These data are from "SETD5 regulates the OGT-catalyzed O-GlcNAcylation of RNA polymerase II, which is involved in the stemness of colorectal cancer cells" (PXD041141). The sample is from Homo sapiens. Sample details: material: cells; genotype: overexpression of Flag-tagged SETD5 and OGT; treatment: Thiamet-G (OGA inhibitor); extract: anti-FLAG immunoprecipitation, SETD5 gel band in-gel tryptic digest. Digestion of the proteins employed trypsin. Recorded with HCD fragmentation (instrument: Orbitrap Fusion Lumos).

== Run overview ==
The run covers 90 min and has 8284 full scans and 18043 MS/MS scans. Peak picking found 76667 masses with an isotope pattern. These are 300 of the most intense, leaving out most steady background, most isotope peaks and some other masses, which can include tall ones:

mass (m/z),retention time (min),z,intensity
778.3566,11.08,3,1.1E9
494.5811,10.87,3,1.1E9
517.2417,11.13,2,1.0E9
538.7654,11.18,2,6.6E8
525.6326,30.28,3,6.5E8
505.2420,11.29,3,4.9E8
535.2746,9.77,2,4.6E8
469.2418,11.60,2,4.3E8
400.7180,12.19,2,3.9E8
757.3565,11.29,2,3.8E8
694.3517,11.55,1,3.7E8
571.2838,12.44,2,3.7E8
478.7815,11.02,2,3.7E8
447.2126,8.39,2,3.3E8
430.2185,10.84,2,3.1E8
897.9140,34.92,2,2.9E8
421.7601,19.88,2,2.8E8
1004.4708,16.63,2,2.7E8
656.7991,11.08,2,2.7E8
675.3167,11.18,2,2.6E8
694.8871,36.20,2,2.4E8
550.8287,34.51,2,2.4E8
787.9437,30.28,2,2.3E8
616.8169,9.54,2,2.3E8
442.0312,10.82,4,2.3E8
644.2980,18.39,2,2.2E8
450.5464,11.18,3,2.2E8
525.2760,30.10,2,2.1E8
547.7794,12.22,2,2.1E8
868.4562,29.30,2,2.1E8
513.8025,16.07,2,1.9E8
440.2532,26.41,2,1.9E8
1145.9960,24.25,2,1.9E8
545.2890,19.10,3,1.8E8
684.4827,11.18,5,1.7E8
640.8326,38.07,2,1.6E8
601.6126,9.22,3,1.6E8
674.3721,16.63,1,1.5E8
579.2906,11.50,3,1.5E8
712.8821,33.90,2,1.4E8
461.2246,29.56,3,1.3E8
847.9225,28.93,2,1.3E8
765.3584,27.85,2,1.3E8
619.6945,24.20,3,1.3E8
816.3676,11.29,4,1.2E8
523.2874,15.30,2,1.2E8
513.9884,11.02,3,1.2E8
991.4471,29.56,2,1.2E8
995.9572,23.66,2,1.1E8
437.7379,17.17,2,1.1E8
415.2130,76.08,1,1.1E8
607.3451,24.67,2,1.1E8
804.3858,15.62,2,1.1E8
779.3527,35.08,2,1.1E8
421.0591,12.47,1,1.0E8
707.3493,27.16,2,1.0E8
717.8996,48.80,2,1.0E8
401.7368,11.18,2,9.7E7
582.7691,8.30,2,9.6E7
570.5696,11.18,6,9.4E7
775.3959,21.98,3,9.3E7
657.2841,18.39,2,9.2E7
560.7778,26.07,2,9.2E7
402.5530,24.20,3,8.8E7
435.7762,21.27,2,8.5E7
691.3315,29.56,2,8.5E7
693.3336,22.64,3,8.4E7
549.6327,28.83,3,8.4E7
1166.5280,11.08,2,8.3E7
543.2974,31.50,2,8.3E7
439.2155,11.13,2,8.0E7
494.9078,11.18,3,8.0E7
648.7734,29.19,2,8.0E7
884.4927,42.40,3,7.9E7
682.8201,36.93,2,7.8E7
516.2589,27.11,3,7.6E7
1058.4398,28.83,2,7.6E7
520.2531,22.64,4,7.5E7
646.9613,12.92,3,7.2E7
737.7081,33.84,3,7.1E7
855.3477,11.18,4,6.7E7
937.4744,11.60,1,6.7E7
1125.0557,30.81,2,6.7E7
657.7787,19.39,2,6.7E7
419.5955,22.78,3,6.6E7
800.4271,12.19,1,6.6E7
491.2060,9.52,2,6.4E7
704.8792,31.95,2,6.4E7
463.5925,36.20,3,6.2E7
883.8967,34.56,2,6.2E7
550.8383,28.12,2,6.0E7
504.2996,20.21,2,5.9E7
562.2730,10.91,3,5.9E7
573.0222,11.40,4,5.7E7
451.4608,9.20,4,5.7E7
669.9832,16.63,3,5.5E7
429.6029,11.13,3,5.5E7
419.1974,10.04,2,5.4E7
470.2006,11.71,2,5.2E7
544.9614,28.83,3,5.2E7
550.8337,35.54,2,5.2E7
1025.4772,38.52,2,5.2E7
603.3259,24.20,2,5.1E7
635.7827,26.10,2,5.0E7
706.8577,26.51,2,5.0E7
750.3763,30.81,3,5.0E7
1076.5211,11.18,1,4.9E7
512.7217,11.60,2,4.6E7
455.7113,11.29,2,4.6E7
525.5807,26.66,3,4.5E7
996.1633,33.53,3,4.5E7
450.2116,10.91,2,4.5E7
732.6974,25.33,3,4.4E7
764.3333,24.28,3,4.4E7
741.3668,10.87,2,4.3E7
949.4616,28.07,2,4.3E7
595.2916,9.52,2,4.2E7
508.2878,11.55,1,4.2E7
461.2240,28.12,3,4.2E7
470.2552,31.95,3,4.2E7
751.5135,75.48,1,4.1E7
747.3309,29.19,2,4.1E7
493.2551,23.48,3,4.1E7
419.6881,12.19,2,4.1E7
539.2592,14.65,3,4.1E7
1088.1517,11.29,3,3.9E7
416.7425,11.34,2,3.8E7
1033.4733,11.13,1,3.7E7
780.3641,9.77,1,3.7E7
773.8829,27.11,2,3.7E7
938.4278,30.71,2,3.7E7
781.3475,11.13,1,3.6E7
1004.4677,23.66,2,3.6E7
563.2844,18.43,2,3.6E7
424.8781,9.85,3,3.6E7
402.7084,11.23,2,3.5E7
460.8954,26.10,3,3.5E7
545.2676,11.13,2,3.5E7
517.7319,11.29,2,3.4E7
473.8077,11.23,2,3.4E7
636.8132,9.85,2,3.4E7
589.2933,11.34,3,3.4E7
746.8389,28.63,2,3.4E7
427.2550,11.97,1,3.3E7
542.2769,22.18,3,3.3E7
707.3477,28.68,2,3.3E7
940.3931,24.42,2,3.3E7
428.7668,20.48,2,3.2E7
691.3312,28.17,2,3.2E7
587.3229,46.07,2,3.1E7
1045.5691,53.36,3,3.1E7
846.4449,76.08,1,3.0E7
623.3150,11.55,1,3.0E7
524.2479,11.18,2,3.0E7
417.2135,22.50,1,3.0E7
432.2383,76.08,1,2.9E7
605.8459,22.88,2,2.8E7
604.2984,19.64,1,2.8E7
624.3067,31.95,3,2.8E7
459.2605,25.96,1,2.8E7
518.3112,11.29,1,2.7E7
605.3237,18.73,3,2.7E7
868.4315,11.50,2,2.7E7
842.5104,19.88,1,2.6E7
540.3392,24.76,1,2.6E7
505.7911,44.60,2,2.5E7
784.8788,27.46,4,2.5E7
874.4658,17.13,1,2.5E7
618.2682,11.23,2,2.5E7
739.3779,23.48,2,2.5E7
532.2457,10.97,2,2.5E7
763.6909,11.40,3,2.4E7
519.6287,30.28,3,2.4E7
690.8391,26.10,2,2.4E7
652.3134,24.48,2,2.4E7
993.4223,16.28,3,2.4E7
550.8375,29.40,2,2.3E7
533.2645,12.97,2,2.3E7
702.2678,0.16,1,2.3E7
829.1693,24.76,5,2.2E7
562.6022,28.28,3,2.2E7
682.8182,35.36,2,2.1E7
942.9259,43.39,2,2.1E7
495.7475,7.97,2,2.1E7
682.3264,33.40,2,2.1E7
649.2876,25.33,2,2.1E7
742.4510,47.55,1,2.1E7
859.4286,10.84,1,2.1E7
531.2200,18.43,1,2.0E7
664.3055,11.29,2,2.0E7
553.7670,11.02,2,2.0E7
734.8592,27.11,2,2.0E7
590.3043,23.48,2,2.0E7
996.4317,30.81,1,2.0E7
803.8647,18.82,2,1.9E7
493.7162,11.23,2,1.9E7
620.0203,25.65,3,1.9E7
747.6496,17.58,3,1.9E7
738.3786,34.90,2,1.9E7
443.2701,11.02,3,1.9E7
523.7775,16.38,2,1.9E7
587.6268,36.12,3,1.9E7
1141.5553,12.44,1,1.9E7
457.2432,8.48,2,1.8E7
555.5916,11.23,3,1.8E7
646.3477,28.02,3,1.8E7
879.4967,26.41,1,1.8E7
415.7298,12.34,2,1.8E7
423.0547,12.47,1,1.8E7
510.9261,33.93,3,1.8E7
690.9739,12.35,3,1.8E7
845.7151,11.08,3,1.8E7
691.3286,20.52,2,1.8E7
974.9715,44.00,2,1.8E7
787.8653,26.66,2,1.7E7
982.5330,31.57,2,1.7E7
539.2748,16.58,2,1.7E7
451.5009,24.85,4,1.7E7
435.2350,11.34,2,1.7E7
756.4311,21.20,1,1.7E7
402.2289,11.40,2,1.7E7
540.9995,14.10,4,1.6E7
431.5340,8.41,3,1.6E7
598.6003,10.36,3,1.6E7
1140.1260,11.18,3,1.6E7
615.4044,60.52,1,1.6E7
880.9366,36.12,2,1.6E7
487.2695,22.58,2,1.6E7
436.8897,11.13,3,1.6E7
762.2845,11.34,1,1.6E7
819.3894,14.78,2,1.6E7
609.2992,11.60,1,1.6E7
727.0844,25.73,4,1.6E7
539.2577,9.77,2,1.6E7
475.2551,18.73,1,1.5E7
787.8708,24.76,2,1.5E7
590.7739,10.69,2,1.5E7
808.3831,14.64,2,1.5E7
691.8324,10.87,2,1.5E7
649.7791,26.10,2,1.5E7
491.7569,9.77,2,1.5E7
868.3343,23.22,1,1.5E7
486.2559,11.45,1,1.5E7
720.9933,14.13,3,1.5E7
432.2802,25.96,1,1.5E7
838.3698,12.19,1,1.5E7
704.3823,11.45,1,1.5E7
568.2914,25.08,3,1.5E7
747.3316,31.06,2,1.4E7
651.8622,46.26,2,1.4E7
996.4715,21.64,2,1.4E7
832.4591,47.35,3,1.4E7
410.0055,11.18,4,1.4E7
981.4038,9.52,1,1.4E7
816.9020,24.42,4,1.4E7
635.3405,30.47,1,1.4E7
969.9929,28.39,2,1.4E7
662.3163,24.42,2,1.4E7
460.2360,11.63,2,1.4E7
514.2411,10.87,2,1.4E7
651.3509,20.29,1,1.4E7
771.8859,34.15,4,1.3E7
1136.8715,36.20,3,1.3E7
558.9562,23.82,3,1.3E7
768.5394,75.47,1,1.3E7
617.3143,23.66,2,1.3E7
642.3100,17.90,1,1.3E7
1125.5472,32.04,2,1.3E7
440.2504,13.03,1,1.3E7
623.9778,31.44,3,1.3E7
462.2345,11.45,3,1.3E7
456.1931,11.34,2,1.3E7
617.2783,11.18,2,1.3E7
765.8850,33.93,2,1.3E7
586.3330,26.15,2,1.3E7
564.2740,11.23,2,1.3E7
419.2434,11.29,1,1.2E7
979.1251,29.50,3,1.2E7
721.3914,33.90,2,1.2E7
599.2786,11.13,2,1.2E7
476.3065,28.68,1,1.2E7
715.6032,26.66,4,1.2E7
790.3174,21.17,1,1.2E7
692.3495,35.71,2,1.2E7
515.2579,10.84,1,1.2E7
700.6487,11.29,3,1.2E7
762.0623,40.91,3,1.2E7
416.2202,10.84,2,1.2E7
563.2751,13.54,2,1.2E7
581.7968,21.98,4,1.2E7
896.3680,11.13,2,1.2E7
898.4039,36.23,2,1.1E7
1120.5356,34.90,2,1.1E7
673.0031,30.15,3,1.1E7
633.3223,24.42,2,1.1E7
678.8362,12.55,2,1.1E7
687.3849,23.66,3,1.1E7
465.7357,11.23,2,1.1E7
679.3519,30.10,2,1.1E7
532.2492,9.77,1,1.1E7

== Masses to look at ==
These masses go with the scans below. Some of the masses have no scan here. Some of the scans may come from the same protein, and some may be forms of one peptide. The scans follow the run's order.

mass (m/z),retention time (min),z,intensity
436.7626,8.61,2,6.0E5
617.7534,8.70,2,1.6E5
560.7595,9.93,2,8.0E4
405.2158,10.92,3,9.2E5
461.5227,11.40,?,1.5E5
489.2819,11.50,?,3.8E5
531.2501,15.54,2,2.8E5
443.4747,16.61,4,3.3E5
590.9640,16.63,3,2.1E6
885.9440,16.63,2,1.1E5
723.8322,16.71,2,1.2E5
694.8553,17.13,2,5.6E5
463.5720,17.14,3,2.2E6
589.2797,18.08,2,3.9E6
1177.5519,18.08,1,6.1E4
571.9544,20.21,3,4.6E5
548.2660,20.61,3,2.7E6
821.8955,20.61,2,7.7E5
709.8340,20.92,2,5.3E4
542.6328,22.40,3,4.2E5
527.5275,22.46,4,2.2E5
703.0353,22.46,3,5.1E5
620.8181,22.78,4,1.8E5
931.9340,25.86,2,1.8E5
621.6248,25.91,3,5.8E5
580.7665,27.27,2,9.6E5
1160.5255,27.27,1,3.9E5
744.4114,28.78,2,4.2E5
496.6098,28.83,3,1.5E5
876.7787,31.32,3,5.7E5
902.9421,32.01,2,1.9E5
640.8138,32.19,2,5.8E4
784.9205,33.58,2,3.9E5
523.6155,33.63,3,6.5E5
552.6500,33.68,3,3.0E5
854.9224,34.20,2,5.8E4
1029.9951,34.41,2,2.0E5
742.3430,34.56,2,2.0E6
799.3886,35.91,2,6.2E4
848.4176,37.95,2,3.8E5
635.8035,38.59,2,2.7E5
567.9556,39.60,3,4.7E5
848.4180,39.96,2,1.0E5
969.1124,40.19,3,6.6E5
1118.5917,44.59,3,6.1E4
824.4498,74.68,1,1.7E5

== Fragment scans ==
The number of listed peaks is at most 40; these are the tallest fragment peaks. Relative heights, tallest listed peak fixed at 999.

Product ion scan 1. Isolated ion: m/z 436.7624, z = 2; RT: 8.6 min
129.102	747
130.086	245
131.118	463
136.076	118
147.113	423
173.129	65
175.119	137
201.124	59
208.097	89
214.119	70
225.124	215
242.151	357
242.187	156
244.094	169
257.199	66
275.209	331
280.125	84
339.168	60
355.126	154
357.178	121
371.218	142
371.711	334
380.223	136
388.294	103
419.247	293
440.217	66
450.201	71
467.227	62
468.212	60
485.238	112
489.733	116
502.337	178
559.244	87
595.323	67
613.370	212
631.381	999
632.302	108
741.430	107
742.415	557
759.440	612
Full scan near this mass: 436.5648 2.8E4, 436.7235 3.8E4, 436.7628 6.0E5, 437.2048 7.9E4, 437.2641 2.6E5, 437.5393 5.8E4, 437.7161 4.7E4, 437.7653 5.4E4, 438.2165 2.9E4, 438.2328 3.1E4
Assignments:
y1-H2O: 129.102
y1-NH3: 130.086
y1: 147.113
b2-NH3: 225.124
b2: 242.151
int. LK: 242.187
int. EN: 244.094
y2-H2O: 257.199
y2: 275.209
int. ENL-H2O: 339.168
int. ENL: 357.178
y6-H2O^2: 371.218
y6-NH3^2: 371.711
y6^2: 380.223
y3: 388.294
b4-H2O: 467.227
b4-NH3: 468.212
b4: 485.238
y4: 502.337
y5-H2O: 613.370
y5: 631.381
y6-H2O: 741.430
y6-NH3: 742.415
y6: 759.440
Likeliest peptide: LQENLKK, 0.99

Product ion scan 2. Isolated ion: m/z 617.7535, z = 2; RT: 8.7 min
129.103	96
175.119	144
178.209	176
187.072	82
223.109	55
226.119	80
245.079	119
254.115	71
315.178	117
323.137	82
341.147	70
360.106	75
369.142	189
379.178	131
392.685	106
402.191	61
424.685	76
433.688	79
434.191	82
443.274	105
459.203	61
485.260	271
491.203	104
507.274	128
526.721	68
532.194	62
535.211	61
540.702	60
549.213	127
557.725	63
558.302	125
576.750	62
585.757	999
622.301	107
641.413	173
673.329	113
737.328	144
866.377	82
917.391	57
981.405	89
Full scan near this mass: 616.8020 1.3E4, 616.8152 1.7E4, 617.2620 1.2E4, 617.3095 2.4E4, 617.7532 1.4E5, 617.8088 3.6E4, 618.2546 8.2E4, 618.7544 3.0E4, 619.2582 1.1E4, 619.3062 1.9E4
Assignments:
y1: 175.119
a3: 226.119
b3: 254.115
y3-CH4SO: 315.178
a4: 341.147
int. DED: 360.106
b4: 369.142
y3: 379.178
y7-H2O^2: 424.685
y7^2: 433.688
y7^2 13C: 434.191
y4-CH4SO: 443.274
y8-CH4SO^2: 459.203
y8^2: 491.203
y4: 507.274
y9^2: 526.721
y5-CH4SO: 558.302
p-CH4SO^2: 585.757
y5: 622.301
y6-CH4SO: 673.329
y6: 737.328
y7: 866.377
y8: 981.405
Likeliest peptide: [-17.0265]-QAADEDDKGM[+15.9949]R, 0.99

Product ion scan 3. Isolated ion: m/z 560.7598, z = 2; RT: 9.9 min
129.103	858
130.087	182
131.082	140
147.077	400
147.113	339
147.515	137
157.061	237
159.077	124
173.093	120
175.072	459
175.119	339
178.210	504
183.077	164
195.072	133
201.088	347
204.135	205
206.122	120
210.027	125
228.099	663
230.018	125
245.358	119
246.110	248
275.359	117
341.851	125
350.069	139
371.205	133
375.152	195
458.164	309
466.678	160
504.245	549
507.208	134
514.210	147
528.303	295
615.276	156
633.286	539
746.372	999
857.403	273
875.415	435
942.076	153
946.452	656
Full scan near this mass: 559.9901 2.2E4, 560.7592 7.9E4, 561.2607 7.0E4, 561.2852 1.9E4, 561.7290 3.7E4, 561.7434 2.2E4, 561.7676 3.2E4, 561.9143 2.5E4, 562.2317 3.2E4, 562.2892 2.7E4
Assignments:
y1-H2O: 129.103
y1-NH3: 130.087
int. SA-CO: 131.082
a2: 147.077
y1: 147.113
b2-H2O: 157.061
int. SA: 159.077
int. AE-CO: 173.093
b2: 175.072
int. AE-H2O: 183.077
int. AE: 201.088
b3-H2O: 228.099
b3: 246.110
y3-H2O: 371.205
b4: 375.152
y4: 504.245
y5-H2O: 615.276
y5: 633.286
y6: 746.372
y7-H2O: 857.403
y7: 875.415
y8: 946.452
Likeliest peptide: SSAELEDQNK, 0.99

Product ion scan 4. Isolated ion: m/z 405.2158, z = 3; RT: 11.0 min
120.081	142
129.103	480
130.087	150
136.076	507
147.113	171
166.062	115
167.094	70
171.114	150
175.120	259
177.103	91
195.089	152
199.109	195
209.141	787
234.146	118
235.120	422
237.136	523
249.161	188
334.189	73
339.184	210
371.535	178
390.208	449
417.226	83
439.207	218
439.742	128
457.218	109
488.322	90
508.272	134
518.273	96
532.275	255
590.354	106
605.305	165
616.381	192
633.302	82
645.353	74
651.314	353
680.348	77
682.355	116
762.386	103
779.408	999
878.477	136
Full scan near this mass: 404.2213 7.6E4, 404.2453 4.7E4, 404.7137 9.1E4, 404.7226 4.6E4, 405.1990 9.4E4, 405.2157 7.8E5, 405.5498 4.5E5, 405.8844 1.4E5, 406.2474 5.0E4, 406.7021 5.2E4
Assignments:
y1-H2O: 129.103
y1-NH3: 130.087
immonium Y: 136.076
y1: 147.113
a2: 171.114
b2: 199.109
y2: 234.146
int. PHV: 334.189
y8^3: 339.184
y9^3: 371.535
y6^2: 390.208
b4-H2O: 417.226
y7^2: 439.742
y8^2: 508.272
int. PYRES: 633.302
y5: 682.355
y6-NH3: 762.386
y6: 779.408
y7: 878.477
Likeliest peptide: TPHVPYRESK, 0.99

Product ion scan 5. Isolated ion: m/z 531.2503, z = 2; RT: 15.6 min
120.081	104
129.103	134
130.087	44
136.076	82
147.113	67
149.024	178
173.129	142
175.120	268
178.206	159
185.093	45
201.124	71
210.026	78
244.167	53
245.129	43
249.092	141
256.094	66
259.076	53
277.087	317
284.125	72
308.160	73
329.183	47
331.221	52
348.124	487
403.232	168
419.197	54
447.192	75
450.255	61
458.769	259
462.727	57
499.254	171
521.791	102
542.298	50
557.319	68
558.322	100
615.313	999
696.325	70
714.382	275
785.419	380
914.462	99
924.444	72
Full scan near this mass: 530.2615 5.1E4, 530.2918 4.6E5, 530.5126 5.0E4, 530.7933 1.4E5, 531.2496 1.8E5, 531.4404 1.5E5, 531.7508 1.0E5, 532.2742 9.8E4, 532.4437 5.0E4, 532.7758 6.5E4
Assignments:
y1: 175.120
a2: 249.092
b2-H2O: 259.076
b2: 277.087
b3-CH4SO: 284.125
y5^2: 308.160
b3: 348.124
y3: 403.232
a4: 419.197
b4: 447.192
p-CH4SO^2: 499.254
y5: 615.313
y6: 714.382
y7: 785.419
y8: 914.462
Likeliest peptide: M[+15.9949]EAVPDVER, 0.99

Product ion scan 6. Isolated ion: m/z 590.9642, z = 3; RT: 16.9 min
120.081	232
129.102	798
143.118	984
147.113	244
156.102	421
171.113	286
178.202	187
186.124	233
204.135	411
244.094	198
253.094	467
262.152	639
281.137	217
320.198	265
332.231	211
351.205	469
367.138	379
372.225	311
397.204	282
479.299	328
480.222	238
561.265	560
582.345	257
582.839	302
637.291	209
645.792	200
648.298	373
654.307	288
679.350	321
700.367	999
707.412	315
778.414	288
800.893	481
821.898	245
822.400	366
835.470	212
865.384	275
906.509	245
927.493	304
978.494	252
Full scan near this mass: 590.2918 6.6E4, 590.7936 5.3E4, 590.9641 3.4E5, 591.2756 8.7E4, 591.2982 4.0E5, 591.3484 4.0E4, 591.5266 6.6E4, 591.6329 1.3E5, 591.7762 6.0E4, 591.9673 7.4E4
Assignments:
immonium F: 120.081
y1-H2O: 129.102
y1: 147.113
y2-H2O: 186.124
y2: 204.135
y3: 351.205
b7^2: 397.204
int. VDQH: 480.222
b12-NH3^2: 645.792
b12^2: 654.307
b6: 679.350
y7: 778.414
y15^2: 821.898
y15^2 13C: 822.400
y9: 978.494
Likeliest peptide: KAVDQHNAEAQDIFGK, 0.99

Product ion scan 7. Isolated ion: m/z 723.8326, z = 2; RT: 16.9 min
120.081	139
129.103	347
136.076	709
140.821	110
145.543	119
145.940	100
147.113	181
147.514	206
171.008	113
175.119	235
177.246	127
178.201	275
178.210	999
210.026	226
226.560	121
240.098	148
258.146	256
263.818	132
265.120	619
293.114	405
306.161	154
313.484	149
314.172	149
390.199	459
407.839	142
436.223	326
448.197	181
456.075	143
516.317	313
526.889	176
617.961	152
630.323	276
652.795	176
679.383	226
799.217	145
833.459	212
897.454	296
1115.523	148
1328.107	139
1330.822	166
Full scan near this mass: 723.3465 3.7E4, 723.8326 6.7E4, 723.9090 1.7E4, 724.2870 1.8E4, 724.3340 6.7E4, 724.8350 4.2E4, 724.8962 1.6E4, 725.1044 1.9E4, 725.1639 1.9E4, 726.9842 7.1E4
Assignments:
y1-H2O: 129.103
immonium Y: 136.076
y1: 147.113
y2-NH3: 258.146
a2: 265.120
b2: 293.114
y4: 516.317
y5: 679.383
y7-CH4SO: 833.459
y7: 897.454
Likeliest peptide: YEEQM[+15.9949]AYLQQK, 0.99

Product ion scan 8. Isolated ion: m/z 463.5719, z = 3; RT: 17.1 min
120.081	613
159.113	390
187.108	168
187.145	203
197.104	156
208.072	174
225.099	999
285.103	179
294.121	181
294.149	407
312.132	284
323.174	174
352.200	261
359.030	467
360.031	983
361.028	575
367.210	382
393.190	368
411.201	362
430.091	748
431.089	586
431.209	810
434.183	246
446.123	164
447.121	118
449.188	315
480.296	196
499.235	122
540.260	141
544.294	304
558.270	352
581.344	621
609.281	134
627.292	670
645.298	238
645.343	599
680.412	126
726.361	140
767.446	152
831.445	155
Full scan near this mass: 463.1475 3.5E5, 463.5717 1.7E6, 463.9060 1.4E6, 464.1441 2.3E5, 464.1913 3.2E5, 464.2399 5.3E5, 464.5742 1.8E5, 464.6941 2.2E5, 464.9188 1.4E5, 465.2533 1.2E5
Assignments:
immonium F: 120.081
int. SV-CO: 159.113
int. SV: 187.108
a2: 197.104
b2: 225.099
int. HM[+15.9949]: 285.103
b3-H2O: 294.121
y2: 294.149
b3: 312.132
y5^2: 323.174
int. TIH: 352.200
y3-CH4SO: 367.210
b4-H2O: 393.190
b4: 411.201
y3: 431.209
y4-CH4SO: 480.296
int. TIHM[+15.9949]: 499.235
b5-H2O: 540.260
y4: 544.294
b5: 558.270
y5-CH4SO: 581.344
b6-H2O: 627.292
b6: 645.298
y5: 645.343
y6-CH4SO: 680.412
b7-H2O: 726.361
y7-CH4SO: 767.446
y7: 831.445
Likeliest peptide: SHSVFSVTIHM[+15.9949]K, 0.99

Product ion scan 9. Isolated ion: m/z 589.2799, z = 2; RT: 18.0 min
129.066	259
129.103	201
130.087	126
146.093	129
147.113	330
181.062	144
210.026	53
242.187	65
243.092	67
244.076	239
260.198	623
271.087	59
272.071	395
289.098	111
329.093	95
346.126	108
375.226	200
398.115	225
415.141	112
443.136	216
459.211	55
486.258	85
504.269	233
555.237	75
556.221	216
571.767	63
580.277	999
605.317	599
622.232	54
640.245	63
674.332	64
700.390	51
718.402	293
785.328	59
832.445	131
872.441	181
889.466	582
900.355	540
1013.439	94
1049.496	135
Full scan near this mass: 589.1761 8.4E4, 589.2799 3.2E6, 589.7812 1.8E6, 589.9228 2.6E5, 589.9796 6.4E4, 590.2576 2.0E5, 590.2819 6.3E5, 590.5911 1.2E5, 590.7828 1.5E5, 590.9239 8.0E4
Assignments:
y1-H2O: 129.103
y1-NH3: 130.087
y1: 147.113
y2-H2O: 242.187
y2: 260.198
b2-H2O: 271.087
b2-NH3: 272.071
b2: 289.098
b3-NH3: 329.093
int. TED: 346.126
y3: 375.226
b4-NH3: 443.136
int. LTED: 459.211
y4-H2O: 486.258
y4: 504.269
b5-H2O: 555.237
b5-NH3: 556.221
p-H2O^2: 580.277
y5: 605.317
y6-H2O: 700.390
y6: 718.402
b7-H2O: 785.328
y7: 832.445
y8-NH3: 872.441
y8: 889.466
b8-H2O: 900.355
b9-H2O: 1013.439
y9: 1049.496
Likeliest peptide: QC[+57.0215]GNLTEDLK, 0.99

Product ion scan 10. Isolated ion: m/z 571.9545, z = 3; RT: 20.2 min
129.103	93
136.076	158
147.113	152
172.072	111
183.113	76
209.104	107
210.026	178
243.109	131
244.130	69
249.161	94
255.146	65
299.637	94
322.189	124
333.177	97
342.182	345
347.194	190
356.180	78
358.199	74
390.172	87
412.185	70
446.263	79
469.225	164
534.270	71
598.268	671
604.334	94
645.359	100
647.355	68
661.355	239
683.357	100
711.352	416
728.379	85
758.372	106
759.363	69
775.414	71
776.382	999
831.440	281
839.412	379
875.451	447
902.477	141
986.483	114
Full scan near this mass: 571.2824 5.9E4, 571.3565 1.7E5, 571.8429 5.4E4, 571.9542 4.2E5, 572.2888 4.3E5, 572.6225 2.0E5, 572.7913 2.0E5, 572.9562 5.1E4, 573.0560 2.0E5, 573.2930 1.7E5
Assignments:
y1-H2O: 129.103
immonium Y: 136.076
y1: 147.113
b2: 244.130
y6^2: 356.180
y6: 711.352
b7-NH3: 758.372
b9-NH3: 986.483
Likeliest peptide: KDVLDFGDLTYGGWK, 0.60

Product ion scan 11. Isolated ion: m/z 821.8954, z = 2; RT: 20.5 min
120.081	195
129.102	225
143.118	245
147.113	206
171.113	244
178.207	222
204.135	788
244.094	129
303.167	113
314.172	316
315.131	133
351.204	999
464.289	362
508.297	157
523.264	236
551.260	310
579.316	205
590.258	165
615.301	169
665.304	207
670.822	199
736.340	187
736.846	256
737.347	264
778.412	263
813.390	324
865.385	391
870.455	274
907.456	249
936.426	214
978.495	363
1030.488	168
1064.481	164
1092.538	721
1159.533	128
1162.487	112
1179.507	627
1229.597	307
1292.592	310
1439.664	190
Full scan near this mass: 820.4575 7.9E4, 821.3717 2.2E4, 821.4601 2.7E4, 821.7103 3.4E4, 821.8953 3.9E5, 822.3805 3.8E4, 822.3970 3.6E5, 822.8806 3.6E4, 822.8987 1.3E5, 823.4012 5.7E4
Compared with scan 6, the neutral mass is about 128.09 Da lighter. The peaks in common include that scan's y1, y2, y3, y7 and y9. Moved by the same mass, divided by the ion's charge: that scan's b6 to 551.260 (b5 here), b12^2 to 590.258 (b11^2 here).
Assignments:
immonium F: 120.081
y1-H2O: 129.102
a2: 143.118
y1: 147.113
b2: 171.113
y2: 204.135
int. DQ: 244.094
int. NAE: 315.131
y3: 351.204
y4: 464.289
a5: 523.264
b5: 551.260
y5: 579.316
b11^2: 590.258
y11^2: 615.301
b6: 665.304
y12-NH3^2: 670.822
b7: 736.340
y13^2: 736.846
y13^2 13C: 737.347
y7: 778.412
p-NH3^2: 813.390
b8: 865.385
y8: 907.456
b9: 936.426
y9: 978.495
b10: 1064.481
y10: 1092.538
b11-NH3: 1162.487
b11: 1179.507
y11: 1229.597
b12: 1292.592
b13: 1439.664
Likeliest peptide: AVDQHNAEAQDIFGK, 0.99

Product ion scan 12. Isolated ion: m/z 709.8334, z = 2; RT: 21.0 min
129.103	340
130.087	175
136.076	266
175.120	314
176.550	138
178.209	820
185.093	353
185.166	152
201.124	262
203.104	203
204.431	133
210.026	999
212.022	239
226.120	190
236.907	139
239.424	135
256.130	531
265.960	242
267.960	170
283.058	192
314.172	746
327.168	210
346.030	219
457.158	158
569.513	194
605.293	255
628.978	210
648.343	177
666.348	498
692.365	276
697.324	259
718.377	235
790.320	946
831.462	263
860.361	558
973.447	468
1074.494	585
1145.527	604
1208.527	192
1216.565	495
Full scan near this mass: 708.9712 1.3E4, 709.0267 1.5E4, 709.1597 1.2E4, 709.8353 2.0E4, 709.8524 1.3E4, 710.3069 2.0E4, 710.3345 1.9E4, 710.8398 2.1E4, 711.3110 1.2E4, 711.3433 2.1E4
Assignments:
immonium Y: 136.076
y1: 175.120
b2-H2O: 185.093
b2: 203.104
b3-H2O: 256.130
b4-H2O: 327.168
y6: 697.324
y7: 860.361
y8: 973.447
y9: 1074.494
y10: 1145.527
y11: 1216.565
Likeliest peptide: TTAATLM[+31.9898]NAYSSR, 0.90

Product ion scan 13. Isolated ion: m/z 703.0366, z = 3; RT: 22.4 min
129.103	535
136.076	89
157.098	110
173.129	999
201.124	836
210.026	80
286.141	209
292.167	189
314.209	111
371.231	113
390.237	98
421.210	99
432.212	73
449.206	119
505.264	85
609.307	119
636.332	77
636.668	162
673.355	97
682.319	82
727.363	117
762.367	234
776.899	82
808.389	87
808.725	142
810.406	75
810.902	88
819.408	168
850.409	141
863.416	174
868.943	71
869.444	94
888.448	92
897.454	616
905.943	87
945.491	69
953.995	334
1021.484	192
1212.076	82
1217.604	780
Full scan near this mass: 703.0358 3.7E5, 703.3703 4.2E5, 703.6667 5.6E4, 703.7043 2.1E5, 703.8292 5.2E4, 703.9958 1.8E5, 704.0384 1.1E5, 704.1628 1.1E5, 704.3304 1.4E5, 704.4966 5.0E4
Assignments:
y1-H2O: 129.103
immonium Y: 136.076
int. GV: 157.098
a2: 173.129
b2: 201.124
int. GVE: 286.141
int. YK: 292.167
b3: 314.209
b4: 371.231
y3: 390.237
int. EYK: 421.210
y8^2: 432.212
int. GVEY: 449.206
y4: 505.264
y12^2: 609.307
y18^3: 636.332
y18^3 13C: 636.668
y13^2: 673.355
y7: 762.367
y15-H2O^2: 810.406
y15-NH3^2: 810.902
y15^2: 819.408
y8: 863.416
y16^2: 868.943
y16^2 13C: 869.444
y17-H2O^2: 888.448
y17^2: 897.454
y18-NH3^2: 945.491
y18^2: 953.995
y10: 1021.484
y12: 1217.604
Likeliest peptide: SLIGVEYKPVSATGAEDKDK, 0.99

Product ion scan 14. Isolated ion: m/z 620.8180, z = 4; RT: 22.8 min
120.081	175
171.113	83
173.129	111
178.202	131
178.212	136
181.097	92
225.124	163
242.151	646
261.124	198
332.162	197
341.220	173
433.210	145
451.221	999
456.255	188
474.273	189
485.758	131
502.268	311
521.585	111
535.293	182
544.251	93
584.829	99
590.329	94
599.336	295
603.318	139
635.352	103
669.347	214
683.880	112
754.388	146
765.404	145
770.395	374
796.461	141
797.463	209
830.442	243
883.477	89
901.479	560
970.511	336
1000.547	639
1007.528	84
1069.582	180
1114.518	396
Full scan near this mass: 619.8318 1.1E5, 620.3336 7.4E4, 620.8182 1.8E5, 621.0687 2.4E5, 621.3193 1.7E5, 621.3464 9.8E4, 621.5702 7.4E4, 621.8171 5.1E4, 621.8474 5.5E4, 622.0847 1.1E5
Assignments:
y9^2: 535.293
y10^2: 584.829
y18^2: 970.511
y9: 1069.582
Likeliest peptide: GEPIGSATDIWGAGVLTYIM[+15.9949]LSGR, 0.60

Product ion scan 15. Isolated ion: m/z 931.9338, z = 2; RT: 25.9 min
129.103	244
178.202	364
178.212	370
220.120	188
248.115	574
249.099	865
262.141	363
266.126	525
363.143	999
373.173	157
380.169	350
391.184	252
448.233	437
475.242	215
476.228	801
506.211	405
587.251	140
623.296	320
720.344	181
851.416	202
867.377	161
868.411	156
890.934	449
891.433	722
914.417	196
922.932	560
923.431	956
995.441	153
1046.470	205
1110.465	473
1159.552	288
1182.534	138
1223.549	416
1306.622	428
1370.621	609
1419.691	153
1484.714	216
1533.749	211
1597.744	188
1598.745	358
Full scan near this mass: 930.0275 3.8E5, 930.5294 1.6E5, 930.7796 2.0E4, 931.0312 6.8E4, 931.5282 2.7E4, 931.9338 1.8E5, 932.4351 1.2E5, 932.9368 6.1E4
Assignments:
y1-H2O: 129.103
b2-H2O: 248.115
b2-NH3: 249.099
y2: 262.141
b2: 266.126
b3-NH3: 363.143
y3-H2O: 373.173
b3: 380.169
y3: 391.184
b4-H2O: 475.242
b4-NH3: 476.228
y4: 506.211
b5-NH3: 623.296
y6: 720.344
b7-NH3: 851.416
y7: 867.377
p-H2O^2: 922.932
p-NH3^2: 923.431
y8: 995.441
y9-CH4SO: 1046.470
y9: 1110.465
y10-CH4SO: 1159.552
y10: 1223.549
y11-CH4SO: 1306.622
y11: 1370.621
y13-CH4SO: 1533.749
y13: 1597.744
y13 13C: 1598.745
Likeliest peptide: QHNIFLDQM[+15.9949]TIDEDK, 0.99

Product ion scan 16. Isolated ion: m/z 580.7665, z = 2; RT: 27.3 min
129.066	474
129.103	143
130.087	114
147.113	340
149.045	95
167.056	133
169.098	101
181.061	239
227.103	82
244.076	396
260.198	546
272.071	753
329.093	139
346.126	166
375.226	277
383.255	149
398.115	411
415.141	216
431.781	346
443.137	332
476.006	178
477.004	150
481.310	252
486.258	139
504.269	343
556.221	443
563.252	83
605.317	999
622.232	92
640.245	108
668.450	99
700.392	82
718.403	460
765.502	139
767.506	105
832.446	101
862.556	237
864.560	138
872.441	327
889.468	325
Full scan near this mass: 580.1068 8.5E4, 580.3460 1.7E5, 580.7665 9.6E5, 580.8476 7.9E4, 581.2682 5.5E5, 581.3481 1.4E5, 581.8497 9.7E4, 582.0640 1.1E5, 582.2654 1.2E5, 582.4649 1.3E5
Against scan 9, this peptide measures about 17.03 Da lighter. Shared peaks include that scan's y1, y2, y3, y4, y5, y6, y7 and y8. Moved by the same mass: that scan's b2 to 272.071.
Assignments:
y1-H2O: 129.103
y1-NH3: 130.087
y1: 147.113
a2: 244.076
y2: 260.198
b2: 272.071
b3: 329.093
int. TED: 346.126
y3: 375.226
a4: 415.141
b4: 443.137
y4-H2O: 486.258
y4: 504.269
b5: 556.221
y5: 605.317
b6-NH3: 640.245
y6-H2O: 700.392
y6: 718.403
y7: 832.446
y8-NH3: 872.441
y8: 889.468
Likeliest peptide: [-17.0265]-QC[+57.0215]GNLTEDLK, 0.99

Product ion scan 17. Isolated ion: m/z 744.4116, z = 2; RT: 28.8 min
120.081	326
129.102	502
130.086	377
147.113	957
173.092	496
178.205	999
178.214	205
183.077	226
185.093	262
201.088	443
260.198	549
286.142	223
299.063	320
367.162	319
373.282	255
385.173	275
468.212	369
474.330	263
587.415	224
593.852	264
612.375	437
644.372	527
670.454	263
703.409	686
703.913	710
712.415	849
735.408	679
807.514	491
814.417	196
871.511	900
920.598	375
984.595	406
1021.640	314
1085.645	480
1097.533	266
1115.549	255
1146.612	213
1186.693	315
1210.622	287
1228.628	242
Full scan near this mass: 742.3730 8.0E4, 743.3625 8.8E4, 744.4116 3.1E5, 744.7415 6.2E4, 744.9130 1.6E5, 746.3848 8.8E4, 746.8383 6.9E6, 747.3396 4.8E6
Assignments:
y1-H2O: 129.102
y1-NH3: 130.086
y1: 147.113
a2: 173.092
b2-H2O: 183.077
b2: 201.088
y2: 260.198
y3: 373.282
b4-H2O: 385.173
y4: 474.330
y5: 587.415
y10^2: 593.852
y11-CH4SO^2: 612.375
y11^2: 644.372
y6-CH4SO: 670.454
p-CH4SO^2: 712.415
p-H2O^2: 735.408
y7-CH4SO: 807.514
y7: 871.511
y8-CH4SO: 920.598
y8: 984.595
y9-CH4SO: 1021.640
y9: 1085.645
b10-H2O: 1097.533
b10: 1115.549
y10: 1186.693
b11-H2O: 1210.622
b11: 1228.628
Likeliest peptide: EATTTLHM[+15.9949]LTLLK, 0.99

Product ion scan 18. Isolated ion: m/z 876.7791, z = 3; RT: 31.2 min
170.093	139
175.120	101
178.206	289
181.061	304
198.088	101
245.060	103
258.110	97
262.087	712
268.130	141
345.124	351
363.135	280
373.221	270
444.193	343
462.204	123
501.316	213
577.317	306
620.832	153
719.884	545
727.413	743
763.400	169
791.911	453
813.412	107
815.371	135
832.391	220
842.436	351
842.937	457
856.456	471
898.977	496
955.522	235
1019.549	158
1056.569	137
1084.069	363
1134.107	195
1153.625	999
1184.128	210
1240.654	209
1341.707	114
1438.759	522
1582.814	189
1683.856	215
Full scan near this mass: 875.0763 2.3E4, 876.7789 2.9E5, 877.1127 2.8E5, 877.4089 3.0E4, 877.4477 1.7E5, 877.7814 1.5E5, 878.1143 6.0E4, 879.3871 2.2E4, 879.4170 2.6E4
Assignments:
y1: 175.120
b2-CH4SO: 198.088
b2-NH3: 245.060
int. EQ: 258.110
b2: 262.087
b3-H2O: 345.124
b3: 363.135
y3: 373.221
b4-H2O: 444.193
b4: 462.204
y4: 501.316
y10^2: 577.317
y11^2: 620.832
y13^2: 719.884
y6: 727.413
y14^2: 763.400
y15^2: 791.911
b7-NH3: 815.371
b7: 832.391
y16^2: 842.436
y16^2 13C: 842.937
y7: 856.456
y17^2: 898.977
y8: 955.522
y19^2: 1019.549
y9: 1056.569
y20^2: 1084.069
y10: 1153.625
y22^2: 1184.128
y11: 1240.654
y12: 1341.707
y13: 1438.759
y15: 1582.814
y16: 1683.856
Likeliest peptide: NM[+15.9949]TVEQLLTGSPTSPTVEPEKPTR, 0.99

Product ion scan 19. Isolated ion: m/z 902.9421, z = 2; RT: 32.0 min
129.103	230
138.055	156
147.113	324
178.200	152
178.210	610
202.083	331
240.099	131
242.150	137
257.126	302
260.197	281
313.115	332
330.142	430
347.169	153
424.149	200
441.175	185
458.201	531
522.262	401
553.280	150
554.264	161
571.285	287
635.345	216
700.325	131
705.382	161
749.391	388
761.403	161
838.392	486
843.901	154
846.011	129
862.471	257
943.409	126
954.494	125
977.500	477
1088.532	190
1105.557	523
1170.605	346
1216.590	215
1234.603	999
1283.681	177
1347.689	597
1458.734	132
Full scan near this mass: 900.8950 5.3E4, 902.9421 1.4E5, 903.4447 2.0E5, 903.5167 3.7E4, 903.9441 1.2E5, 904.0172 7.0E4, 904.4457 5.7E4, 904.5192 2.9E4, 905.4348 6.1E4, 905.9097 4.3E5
Assignments:
y1-H2O: 129.103
y1: 147.113
b2: 202.083
int. QL: 242.150
int. QQ: 257.126
y2: 260.197
b3-NH3: 313.115
b3: 330.142
b4-NH3: 441.175
b4: 458.201
y4: 522.262
y9^2: 553.280
b5-NH3: 554.264
b5: 571.285
y5: 635.345
b6: 700.325
y6: 749.391
y7: 862.471
b8: 943.409
y8: 977.500
y9-NH3: 1088.532
y9: 1105.557
y10-CH4SO: 1170.605
y10-H2O: 1216.590
y10: 1234.603
y11-CH4SO: 1283.681
y11: 1347.689
Likeliest peptide: SNQQLEQDLNIM[+15.9949]DIK, 0.99

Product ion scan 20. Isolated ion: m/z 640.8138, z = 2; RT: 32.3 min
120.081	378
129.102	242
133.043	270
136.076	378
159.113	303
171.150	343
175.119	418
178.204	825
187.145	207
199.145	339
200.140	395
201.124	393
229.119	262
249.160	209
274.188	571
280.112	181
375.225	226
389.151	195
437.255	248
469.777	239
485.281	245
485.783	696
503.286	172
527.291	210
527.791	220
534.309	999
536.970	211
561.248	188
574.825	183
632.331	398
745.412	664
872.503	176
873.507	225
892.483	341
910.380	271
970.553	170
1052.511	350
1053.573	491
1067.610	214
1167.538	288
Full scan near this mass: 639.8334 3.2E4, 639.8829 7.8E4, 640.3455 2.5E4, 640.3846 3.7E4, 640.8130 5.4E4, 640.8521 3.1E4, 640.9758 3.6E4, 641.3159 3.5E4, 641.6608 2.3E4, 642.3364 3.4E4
Assignments:
immonium F: 120.081
y1-H2O: 129.102
immonium C(cam): 133.043
a2: 201.124
b2: 229.119
y3: 375.225
b3: 389.151
y4: 503.286
y5: 632.331
y6: 745.412
y7: 892.483
y8: 1052.511
y9: 1167.538
Likeliest peptide: LN[+0.9840]C[+57.0215]FLEQDLK, 0.99

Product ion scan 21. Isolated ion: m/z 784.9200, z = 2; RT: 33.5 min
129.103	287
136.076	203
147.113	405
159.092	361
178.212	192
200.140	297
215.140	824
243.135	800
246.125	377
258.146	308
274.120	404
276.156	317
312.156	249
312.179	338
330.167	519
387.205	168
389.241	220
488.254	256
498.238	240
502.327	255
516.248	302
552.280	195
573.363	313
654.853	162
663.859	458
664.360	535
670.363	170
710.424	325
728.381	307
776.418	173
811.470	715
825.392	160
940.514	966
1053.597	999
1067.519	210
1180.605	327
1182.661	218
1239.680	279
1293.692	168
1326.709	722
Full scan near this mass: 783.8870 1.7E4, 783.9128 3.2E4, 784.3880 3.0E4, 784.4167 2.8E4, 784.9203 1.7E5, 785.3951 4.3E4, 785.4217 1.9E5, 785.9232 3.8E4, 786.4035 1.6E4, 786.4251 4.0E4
Assignments:
y1-H2O: 129.103
y1: 147.113
immonium W: 159.092
a2: 215.140
b2: 243.135
int. SW-CO: 246.125
y2-H2O: 258.146
int. SW: 274.120
y2: 276.156
b3-H2O: 312.156
b3: 330.167
int. SWL: 387.205
y3: 389.241
a4: 488.254
b4-H2O: 498.238
y4: 502.327
b4: 516.248
y5: 573.363
y11-H2O^2: 654.853
y11^2: 663.859
y11^2 13C: 664.360
y6: 710.424
y12^2: 728.381
y7: 811.470
y8: 940.514
y9: 1053.597
b9: 1067.519
b10: 1180.605
y10: 1239.680
b11: 1293.692
y11: 1326.709
Likeliest peptide: IESWLETHALLEK, 0.99

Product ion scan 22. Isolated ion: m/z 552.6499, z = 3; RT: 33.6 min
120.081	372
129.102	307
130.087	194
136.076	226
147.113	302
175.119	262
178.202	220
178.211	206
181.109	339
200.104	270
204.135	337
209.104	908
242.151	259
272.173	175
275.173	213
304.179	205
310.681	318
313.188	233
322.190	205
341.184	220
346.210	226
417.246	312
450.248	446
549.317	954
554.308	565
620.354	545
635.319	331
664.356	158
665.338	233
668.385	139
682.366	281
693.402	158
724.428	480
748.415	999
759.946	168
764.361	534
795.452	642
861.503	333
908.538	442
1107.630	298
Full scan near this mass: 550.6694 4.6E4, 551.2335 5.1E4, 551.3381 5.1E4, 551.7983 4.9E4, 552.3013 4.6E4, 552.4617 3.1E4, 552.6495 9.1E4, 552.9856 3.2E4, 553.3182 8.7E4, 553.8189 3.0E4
Assignments:
y1-H2O: 129.102
y1-NH3: 130.087
y1: 147.113
a2: 181.109
int. AQ: 200.104
y2: 204.135
b2: 209.104
int. QL: 242.151
y3: 275.173
b3-H2O: 304.179
b7^2: 310.681
int. AQL: 313.188
b3: 322.190
y4: 346.210
y5: 417.246
b5: 450.248
b6: 549.317
y6: 554.308
b7: 620.354
y7-NH3: 665.338
y7: 682.366
y15^2: 724.428
b8: 748.415
y16^2: 759.946
y8: 795.452
b9: 861.503
y9: 908.538
y11: 1107.630
Likeliest peptide: HALGAVAQLLQHAAAGK, 0.99

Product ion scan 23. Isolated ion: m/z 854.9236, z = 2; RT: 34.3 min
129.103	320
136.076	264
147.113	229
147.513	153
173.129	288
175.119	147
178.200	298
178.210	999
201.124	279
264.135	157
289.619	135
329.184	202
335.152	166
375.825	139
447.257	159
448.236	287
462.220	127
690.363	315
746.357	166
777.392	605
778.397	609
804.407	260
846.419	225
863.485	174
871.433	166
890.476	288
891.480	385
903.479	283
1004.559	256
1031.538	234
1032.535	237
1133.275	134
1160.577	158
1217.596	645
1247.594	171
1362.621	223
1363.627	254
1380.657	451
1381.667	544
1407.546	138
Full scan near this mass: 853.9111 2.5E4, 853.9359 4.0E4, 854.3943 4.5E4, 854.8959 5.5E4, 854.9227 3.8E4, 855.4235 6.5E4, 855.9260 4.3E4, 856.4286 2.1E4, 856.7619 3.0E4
Assignments:
immonium Y: 136.076
a2: 173.129
y1: 175.119
b2: 201.124
b3: 329.184
y2: 335.152
y3: 448.236
y5: 690.363
y12-NH3^2: 746.357
y6: 804.407
y7: 903.479
y8: 1031.538
y8 13C: 1032.535
y9: 1160.577
y10: 1217.596
y11-NH3: 1363.627
y11: 1380.657
y11 13C: 1381.667
Likeliest peptide: SLQYGEQVNEILC[+57.0215]R, 0.99

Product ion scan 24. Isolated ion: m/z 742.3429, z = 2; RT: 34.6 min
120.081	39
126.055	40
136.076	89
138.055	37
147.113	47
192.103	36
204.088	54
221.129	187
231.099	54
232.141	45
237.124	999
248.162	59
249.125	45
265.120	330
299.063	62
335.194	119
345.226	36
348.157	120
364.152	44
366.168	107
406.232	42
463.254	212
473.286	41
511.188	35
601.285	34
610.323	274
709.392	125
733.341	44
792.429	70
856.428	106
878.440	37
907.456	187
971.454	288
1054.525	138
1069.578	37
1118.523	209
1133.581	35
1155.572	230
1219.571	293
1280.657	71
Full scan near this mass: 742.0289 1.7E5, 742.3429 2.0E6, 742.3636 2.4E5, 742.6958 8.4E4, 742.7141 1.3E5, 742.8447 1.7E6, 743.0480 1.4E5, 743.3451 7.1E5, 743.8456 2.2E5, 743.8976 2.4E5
Assignments:
immonium F: 120.081
immonium Y: 136.076
y1: 147.113
int. TF-CO: 221.129
a2: 237.124
y2: 248.162
int. TF: 249.125
b2: 265.120
y3: 335.194
b3-H2O: 348.157
int. TFD: 364.152
b3: 366.168
y4: 406.232
y5: 463.254
int. TFDM[+15.9949]: 511.188
y11-H2O^2: 601.285
y6: 610.323
y7: 709.392
p-H2O^2: 733.341
y8-CH4SO: 792.429
y8: 856.428
y9-CH4SO: 907.456
y9: 971.454
y10-CH4SO: 1054.525
y10: 1118.523
y11-CH4SO: 1155.572
y11: 1219.571
Likeliest peptide: TYTFDM[+15.9949]VFGASTK, 0.99

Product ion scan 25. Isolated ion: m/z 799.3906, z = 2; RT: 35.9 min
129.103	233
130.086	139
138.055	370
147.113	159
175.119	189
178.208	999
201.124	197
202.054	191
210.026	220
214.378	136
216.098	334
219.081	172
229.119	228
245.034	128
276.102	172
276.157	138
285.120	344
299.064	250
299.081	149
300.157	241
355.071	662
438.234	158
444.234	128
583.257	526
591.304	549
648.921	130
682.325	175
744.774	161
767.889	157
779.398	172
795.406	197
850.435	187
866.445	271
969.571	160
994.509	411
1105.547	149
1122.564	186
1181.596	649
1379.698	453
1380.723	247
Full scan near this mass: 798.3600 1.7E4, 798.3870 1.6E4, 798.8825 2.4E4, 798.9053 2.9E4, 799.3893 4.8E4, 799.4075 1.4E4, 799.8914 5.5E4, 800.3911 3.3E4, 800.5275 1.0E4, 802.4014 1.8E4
Assignments:
y1-H2O: 129.103
y1-NH3: 130.086
y1: 147.113
b2: 219.081
b3: 276.102
y2: 276.157
y4: 583.257
y5: 682.325
y6: 795.406
y7: 866.445
y8: 994.509
y9-NH3: 1105.547
y9: 1122.564
y12: 1379.698
Likeliest peptide: AM[+15.9949]GSLQQALVC[+57.0215]FEK, 0.99

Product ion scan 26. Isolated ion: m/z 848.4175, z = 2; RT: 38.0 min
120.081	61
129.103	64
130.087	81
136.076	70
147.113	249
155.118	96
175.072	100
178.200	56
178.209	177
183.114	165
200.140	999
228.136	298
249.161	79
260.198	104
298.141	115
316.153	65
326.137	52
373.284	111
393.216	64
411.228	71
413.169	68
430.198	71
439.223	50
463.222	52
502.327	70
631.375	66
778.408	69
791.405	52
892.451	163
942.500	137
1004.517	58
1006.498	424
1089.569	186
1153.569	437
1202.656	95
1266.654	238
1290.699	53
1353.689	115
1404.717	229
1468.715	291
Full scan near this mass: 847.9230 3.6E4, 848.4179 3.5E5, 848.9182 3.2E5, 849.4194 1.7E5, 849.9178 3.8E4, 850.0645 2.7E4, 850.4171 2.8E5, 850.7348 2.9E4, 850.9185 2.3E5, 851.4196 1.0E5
Assignments:
immonium F: 120.081
y1-H2O: 129.103
y1-NH3: 130.087
y1: 147.113
a2: 200.140
b2: 228.136
y2: 260.198
int. LN[+0.9840]S-H2O: 298.141
int. LN[+0.9840]S: 316.153
b3-NH3: 326.137
y3: 373.284
b4-NH3: 413.169
b4: 430.198
int. N[+0.9840]SLF: 463.222
y4: 502.327
y5: 631.375
y6: 778.408
y13^2: 791.405
y7: 892.451
y8-CH4SO: 942.500
y8: 1006.498
y9-CH4SO: 1089.569
y9: 1153.569
y10-CH4SO: 1202.656
y10: 1266.654
y11: 1353.689
y12-CH4SO: 1404.717
y12: 1468.715
Likeliest peptide: NLN[+0.9840]SLFNNM[+15.9949]EELIK, 0.99

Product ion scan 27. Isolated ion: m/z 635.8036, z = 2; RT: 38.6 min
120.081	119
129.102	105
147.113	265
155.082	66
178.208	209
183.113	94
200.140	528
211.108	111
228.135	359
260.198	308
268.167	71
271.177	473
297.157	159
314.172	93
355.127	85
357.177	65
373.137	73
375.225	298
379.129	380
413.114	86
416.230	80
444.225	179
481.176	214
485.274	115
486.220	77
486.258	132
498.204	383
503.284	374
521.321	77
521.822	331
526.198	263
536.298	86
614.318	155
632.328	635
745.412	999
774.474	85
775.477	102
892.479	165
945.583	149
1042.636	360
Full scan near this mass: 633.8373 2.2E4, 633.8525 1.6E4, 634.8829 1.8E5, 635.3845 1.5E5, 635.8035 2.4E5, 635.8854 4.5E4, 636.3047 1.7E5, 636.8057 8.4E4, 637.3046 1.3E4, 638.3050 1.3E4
Relative to scan 20, the neutral mass is about 10.02 Da lighter. The peaks in common include scan 20's y3, y4, y5, y6 and y7. Moved by the same mass: that scan's b3 to 379.129.
Assignments:
immonium F: 120.081
y1-H2O: 129.102
y1: 147.113
a2: 200.140
b2-NH3: 211.108
b2: 228.135
y2: 260.198
int. EQD-H2O: 355.127
int. QDL: 357.177
int. EQD: 373.137
y3: 375.225
b3: 379.129
int. NC[+47.9847]F: 413.114
y4-H2O: 485.274
int. LEQD: 486.220
y4-NH3: 486.258
a4: 498.204
y4: 503.284
b4: 526.198
y5-H2O: 614.318
y5: 632.328
y6: 745.412
y7: 892.479
Likeliest peptide: LNC[+47.9847]FLEQDLK, 0.90

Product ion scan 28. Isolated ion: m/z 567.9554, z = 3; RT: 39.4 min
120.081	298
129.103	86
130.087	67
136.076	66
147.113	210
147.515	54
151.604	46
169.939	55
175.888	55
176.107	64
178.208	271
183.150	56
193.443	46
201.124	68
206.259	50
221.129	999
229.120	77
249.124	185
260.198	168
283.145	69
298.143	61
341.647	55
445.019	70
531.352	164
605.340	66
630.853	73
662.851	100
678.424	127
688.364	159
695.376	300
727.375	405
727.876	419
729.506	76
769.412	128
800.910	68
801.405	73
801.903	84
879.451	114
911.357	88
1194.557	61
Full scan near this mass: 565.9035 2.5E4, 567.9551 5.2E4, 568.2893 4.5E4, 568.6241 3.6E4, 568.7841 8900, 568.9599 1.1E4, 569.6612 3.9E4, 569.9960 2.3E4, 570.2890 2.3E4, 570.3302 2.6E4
Assignments:
immonium F: 120.081
y1-H2O: 129.103
y1-NH3: 130.087
y1: 147.113
int. DL-CO: 201.124
a2: 221.129
int. DL: 229.120
b2: 249.124
y2: 260.198
y5: 531.352
y10^2: 605.340
y11-CH4SO^2: 630.853
y11^2: 662.851
y6: 678.424
y12-CH4SO^2: 695.376
y12^2: 727.375
y12^2 13C: 727.876
y13^2: 800.910
y13^2 13C: 801.405
y13^2 13C2: 801.903
b7: 911.357
Likeliest peptide: TFEDRM[+15.9949]DLFSALIK, 0.99

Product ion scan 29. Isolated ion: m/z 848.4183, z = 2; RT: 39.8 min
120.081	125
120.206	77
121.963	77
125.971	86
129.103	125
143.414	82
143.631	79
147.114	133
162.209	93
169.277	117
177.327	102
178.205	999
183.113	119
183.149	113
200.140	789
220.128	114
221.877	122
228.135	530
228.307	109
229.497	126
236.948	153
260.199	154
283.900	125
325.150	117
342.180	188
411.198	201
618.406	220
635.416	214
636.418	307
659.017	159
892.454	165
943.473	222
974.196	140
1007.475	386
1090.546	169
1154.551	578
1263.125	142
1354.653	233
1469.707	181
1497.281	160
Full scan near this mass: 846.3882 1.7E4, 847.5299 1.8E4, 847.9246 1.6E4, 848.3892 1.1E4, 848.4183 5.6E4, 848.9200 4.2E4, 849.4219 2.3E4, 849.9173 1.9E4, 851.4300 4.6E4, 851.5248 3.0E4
Same precursor as scan 26, but 2 min later. A modification may sit on another residue here, which would move the fragments between the two sites. Shared peaks include scan 26's b2, y1, y2 and y7.
Assignments:
immonium F: 120.081
y1-H2O: 129.103
y1: 147.114
a2: 200.140
b2: 228.135
y2: 260.199
b3-NH3: 325.150
b3: 342.180
b4-H2O: 411.198
y7: 892.454
y8-CH4SO: 943.473
y8: 1007.475
y9-CH4SO: 1090.546
y9: 1154.551
y11: 1354.653
Likeliest peptide: NLNSLFN[+0.9840]NM[+15.9949]EELIK, 0.95

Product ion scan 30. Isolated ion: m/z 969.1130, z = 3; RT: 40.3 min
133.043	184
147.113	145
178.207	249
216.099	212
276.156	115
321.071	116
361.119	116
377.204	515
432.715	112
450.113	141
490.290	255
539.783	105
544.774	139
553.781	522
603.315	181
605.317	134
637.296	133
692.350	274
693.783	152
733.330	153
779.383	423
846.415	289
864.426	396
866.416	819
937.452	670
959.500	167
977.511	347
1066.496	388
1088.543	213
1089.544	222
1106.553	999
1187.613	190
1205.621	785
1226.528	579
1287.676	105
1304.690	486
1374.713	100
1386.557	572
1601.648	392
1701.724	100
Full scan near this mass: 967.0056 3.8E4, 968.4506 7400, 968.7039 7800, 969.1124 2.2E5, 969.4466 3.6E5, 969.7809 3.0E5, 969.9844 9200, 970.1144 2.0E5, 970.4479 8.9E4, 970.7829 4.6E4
Assignments:
immonium C(cam): 133.043
y1: 147.113
int. SQ: 216.099
y2: 276.156
int. C[+57.0215]C[+57.0215]: 321.071
int. C[+57.0215]EA: 361.119
y3: 377.204
b7^2: 432.715
int. C[+57.0215]C[+57.0215]E: 450.113
y4: 490.290
b9-H2O^2: 544.774
b9^2: 553.781
b10^2: 603.315
y5: 605.317
b5: 637.296
y6: 692.350
y12^2: 693.783
b6-H2O: 733.330
y7: 779.383
b7-H2O: 846.415
b7: 864.426
y8: 866.416
y9: 937.452
b8-H2O: 959.500
b8: 977.511
y10: 1066.496
b9-H2O: 1088.543
b9-H2O 13C: 1089.544
b9: 1106.553
b10-H2O: 1187.613
b10: 1205.621
y11: 1226.528
b11: 1304.690
y12: 1386.557
y14: 1601.648
Likeliest peptide: EQELHNLLEVVSQC[+57.0215]C[+57.0215]EASSSDITEK, 0.99

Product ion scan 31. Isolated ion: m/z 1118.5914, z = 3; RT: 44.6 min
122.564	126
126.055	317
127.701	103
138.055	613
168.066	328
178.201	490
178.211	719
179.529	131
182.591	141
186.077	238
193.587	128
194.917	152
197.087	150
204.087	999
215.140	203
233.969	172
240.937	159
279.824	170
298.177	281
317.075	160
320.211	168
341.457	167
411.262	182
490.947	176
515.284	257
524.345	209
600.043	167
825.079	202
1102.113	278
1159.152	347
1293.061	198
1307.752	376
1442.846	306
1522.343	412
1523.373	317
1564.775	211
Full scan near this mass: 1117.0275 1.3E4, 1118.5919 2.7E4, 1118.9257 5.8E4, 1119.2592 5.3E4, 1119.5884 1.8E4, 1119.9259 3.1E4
Assignments: none made
Likeliest peptide: no peptide assigned

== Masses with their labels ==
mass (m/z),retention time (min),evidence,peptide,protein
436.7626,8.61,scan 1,LQENLKK,UBE2O (or a close relative)
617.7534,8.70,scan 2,[-17.0265]-QAADEDDKGM[+15.9949]R,PRRC2A
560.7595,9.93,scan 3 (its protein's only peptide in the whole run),SSAELEDQNK,MTCL2 (rests on one peptide)
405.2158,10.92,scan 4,TPHVPYRESK,KIF11
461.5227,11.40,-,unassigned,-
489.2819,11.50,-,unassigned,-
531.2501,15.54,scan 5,M[+15.9949]EAVPDVER,UBE2O
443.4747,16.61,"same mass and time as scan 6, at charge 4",KAVDQHNAEAQDIFGK,KIF11
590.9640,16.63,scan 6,KAVDQHNAEAQDIFGK,KIF11
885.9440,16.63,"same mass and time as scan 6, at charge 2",KAVDQHNAEAQDIFGK,KIF11
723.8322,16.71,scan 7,YEEQM[+15.9949]AYLQQK,E2F7
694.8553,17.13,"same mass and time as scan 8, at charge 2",SHSVFSVTIHM[+15.9949]K,KIF11
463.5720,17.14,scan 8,SHSVFSVTIHM[+15.9949]K,KIF11
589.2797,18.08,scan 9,QC[+57.0215]GNLTEDLK,KIF11
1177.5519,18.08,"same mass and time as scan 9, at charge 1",QC[+57.0215]GNLTEDLK,KIF11
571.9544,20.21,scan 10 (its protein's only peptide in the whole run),KDVLDFGDLTYGGWK (uncertain),"CEP192, if the peptide is right (rests on one peptide)"
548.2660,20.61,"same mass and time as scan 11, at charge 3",AVDQHNAEAQDIFGK,KIF11
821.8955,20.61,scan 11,AVDQHNAEAQDIFGK,KIF11
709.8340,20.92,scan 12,TTAATLM[+31.9898]NAYSSR,KIF11
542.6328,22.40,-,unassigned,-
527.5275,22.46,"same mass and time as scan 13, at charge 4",SLIGVEYKPVSATGAEDKDK,EPRS1
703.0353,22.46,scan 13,SLIGVEYKPVSATGAEDKDK,EPRS1
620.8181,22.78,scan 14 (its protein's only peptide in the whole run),GEPIGSATDIWGAGVLTYIM[+15.9949]LSGR (uncertain),"SPEG, if the peptide is right (rests on one peptide)"
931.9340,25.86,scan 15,QHNIFLDQM[+15.9949]TIDEDK,KIF11
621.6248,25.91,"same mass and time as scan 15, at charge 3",QHNIFLDQM[+15.9949]TIDEDK,KIF11
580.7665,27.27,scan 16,[-17.0265]-QC[+57.0215]GNLTEDLK,KIF11
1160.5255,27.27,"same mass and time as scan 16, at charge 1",[-17.0265]-QC[+57.0215]GNLTEDLK,KIF11
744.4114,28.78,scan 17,EATTTLHM[+15.9949]LTLLK,RRP12
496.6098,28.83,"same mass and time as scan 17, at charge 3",EATTTLHM[+15.9949]LTLLK,RRP12
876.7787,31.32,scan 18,NM[+15.9949]TVEQLLTGSPTSPTVEPEKPTR,UBE2O
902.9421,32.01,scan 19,SNQQLEQDLNIM[+15.9949]DIK,IQGAP3
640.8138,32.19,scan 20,LN[+0.9840]C[+57.0215]FLEQDLK,KIF11
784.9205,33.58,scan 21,IESWLETHALLEK,UBE2O
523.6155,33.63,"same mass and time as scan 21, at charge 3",IESWLETHALLEK,UBE2O
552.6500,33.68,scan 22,HALGAVAQLLQHAAAGK,IQGAP3
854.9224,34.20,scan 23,SLQYGEQVNEILC[+57.0215]R,DNAJC13
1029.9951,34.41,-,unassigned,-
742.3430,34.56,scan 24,TYTFDM[+15.9949]VFGASTK,KIF11
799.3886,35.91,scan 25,AM[+15.9949]GSLQQALVC[+57.0215]FEK,TTC28
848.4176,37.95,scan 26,NLN[+0.9840]SLFNNM[+15.9949]EELIK,KIF11
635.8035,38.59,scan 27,LNC[+47.9847]FLEQDLK,KIF11
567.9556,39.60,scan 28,TFEDRM[+15.9949]DLFSALIK,UBE2O
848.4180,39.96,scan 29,NLNSLFN[+0.9840]NM[+15.9949]EELIK,KIF11
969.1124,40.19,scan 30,EQELHNLLEVVSQC[+57.0215]C[+57.0215]EASSSDITEK,KIF11
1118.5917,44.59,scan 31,unassigned,-
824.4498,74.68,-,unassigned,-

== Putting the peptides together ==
- Scans 1, 5, 18, 21 and 28: 5 peptides of (E3-independent) E2 ubiquitin-conjugating enzyme (UBE2O, Q9C0C9). These scans cover residues 826-849, 860-866, 879-887, 977-990 and 1142-1154 of its 1292 residues. 1 of the peptides could also come from a close relative.
- Scans 4, 6, 8, 9, 11, 12, 15, 16, 20, 24, 26, 27, 29 and 30: 11 peptides of Kinesin-like protein KIF11 (KIF11, P52732). These scans cover residues 65-77, 222-246, 306-315, 521-550, 703-712, 841-865, 876-890 and 909-918 of its 1056 residues.
- Scans 19 and 22: 2 peptides of Ras GTPase-activating-like protein IQGAP3 (IQGAP3, Q86VI3). These scans cover residues 887-901 and 1207-1223 of its 1631 residues.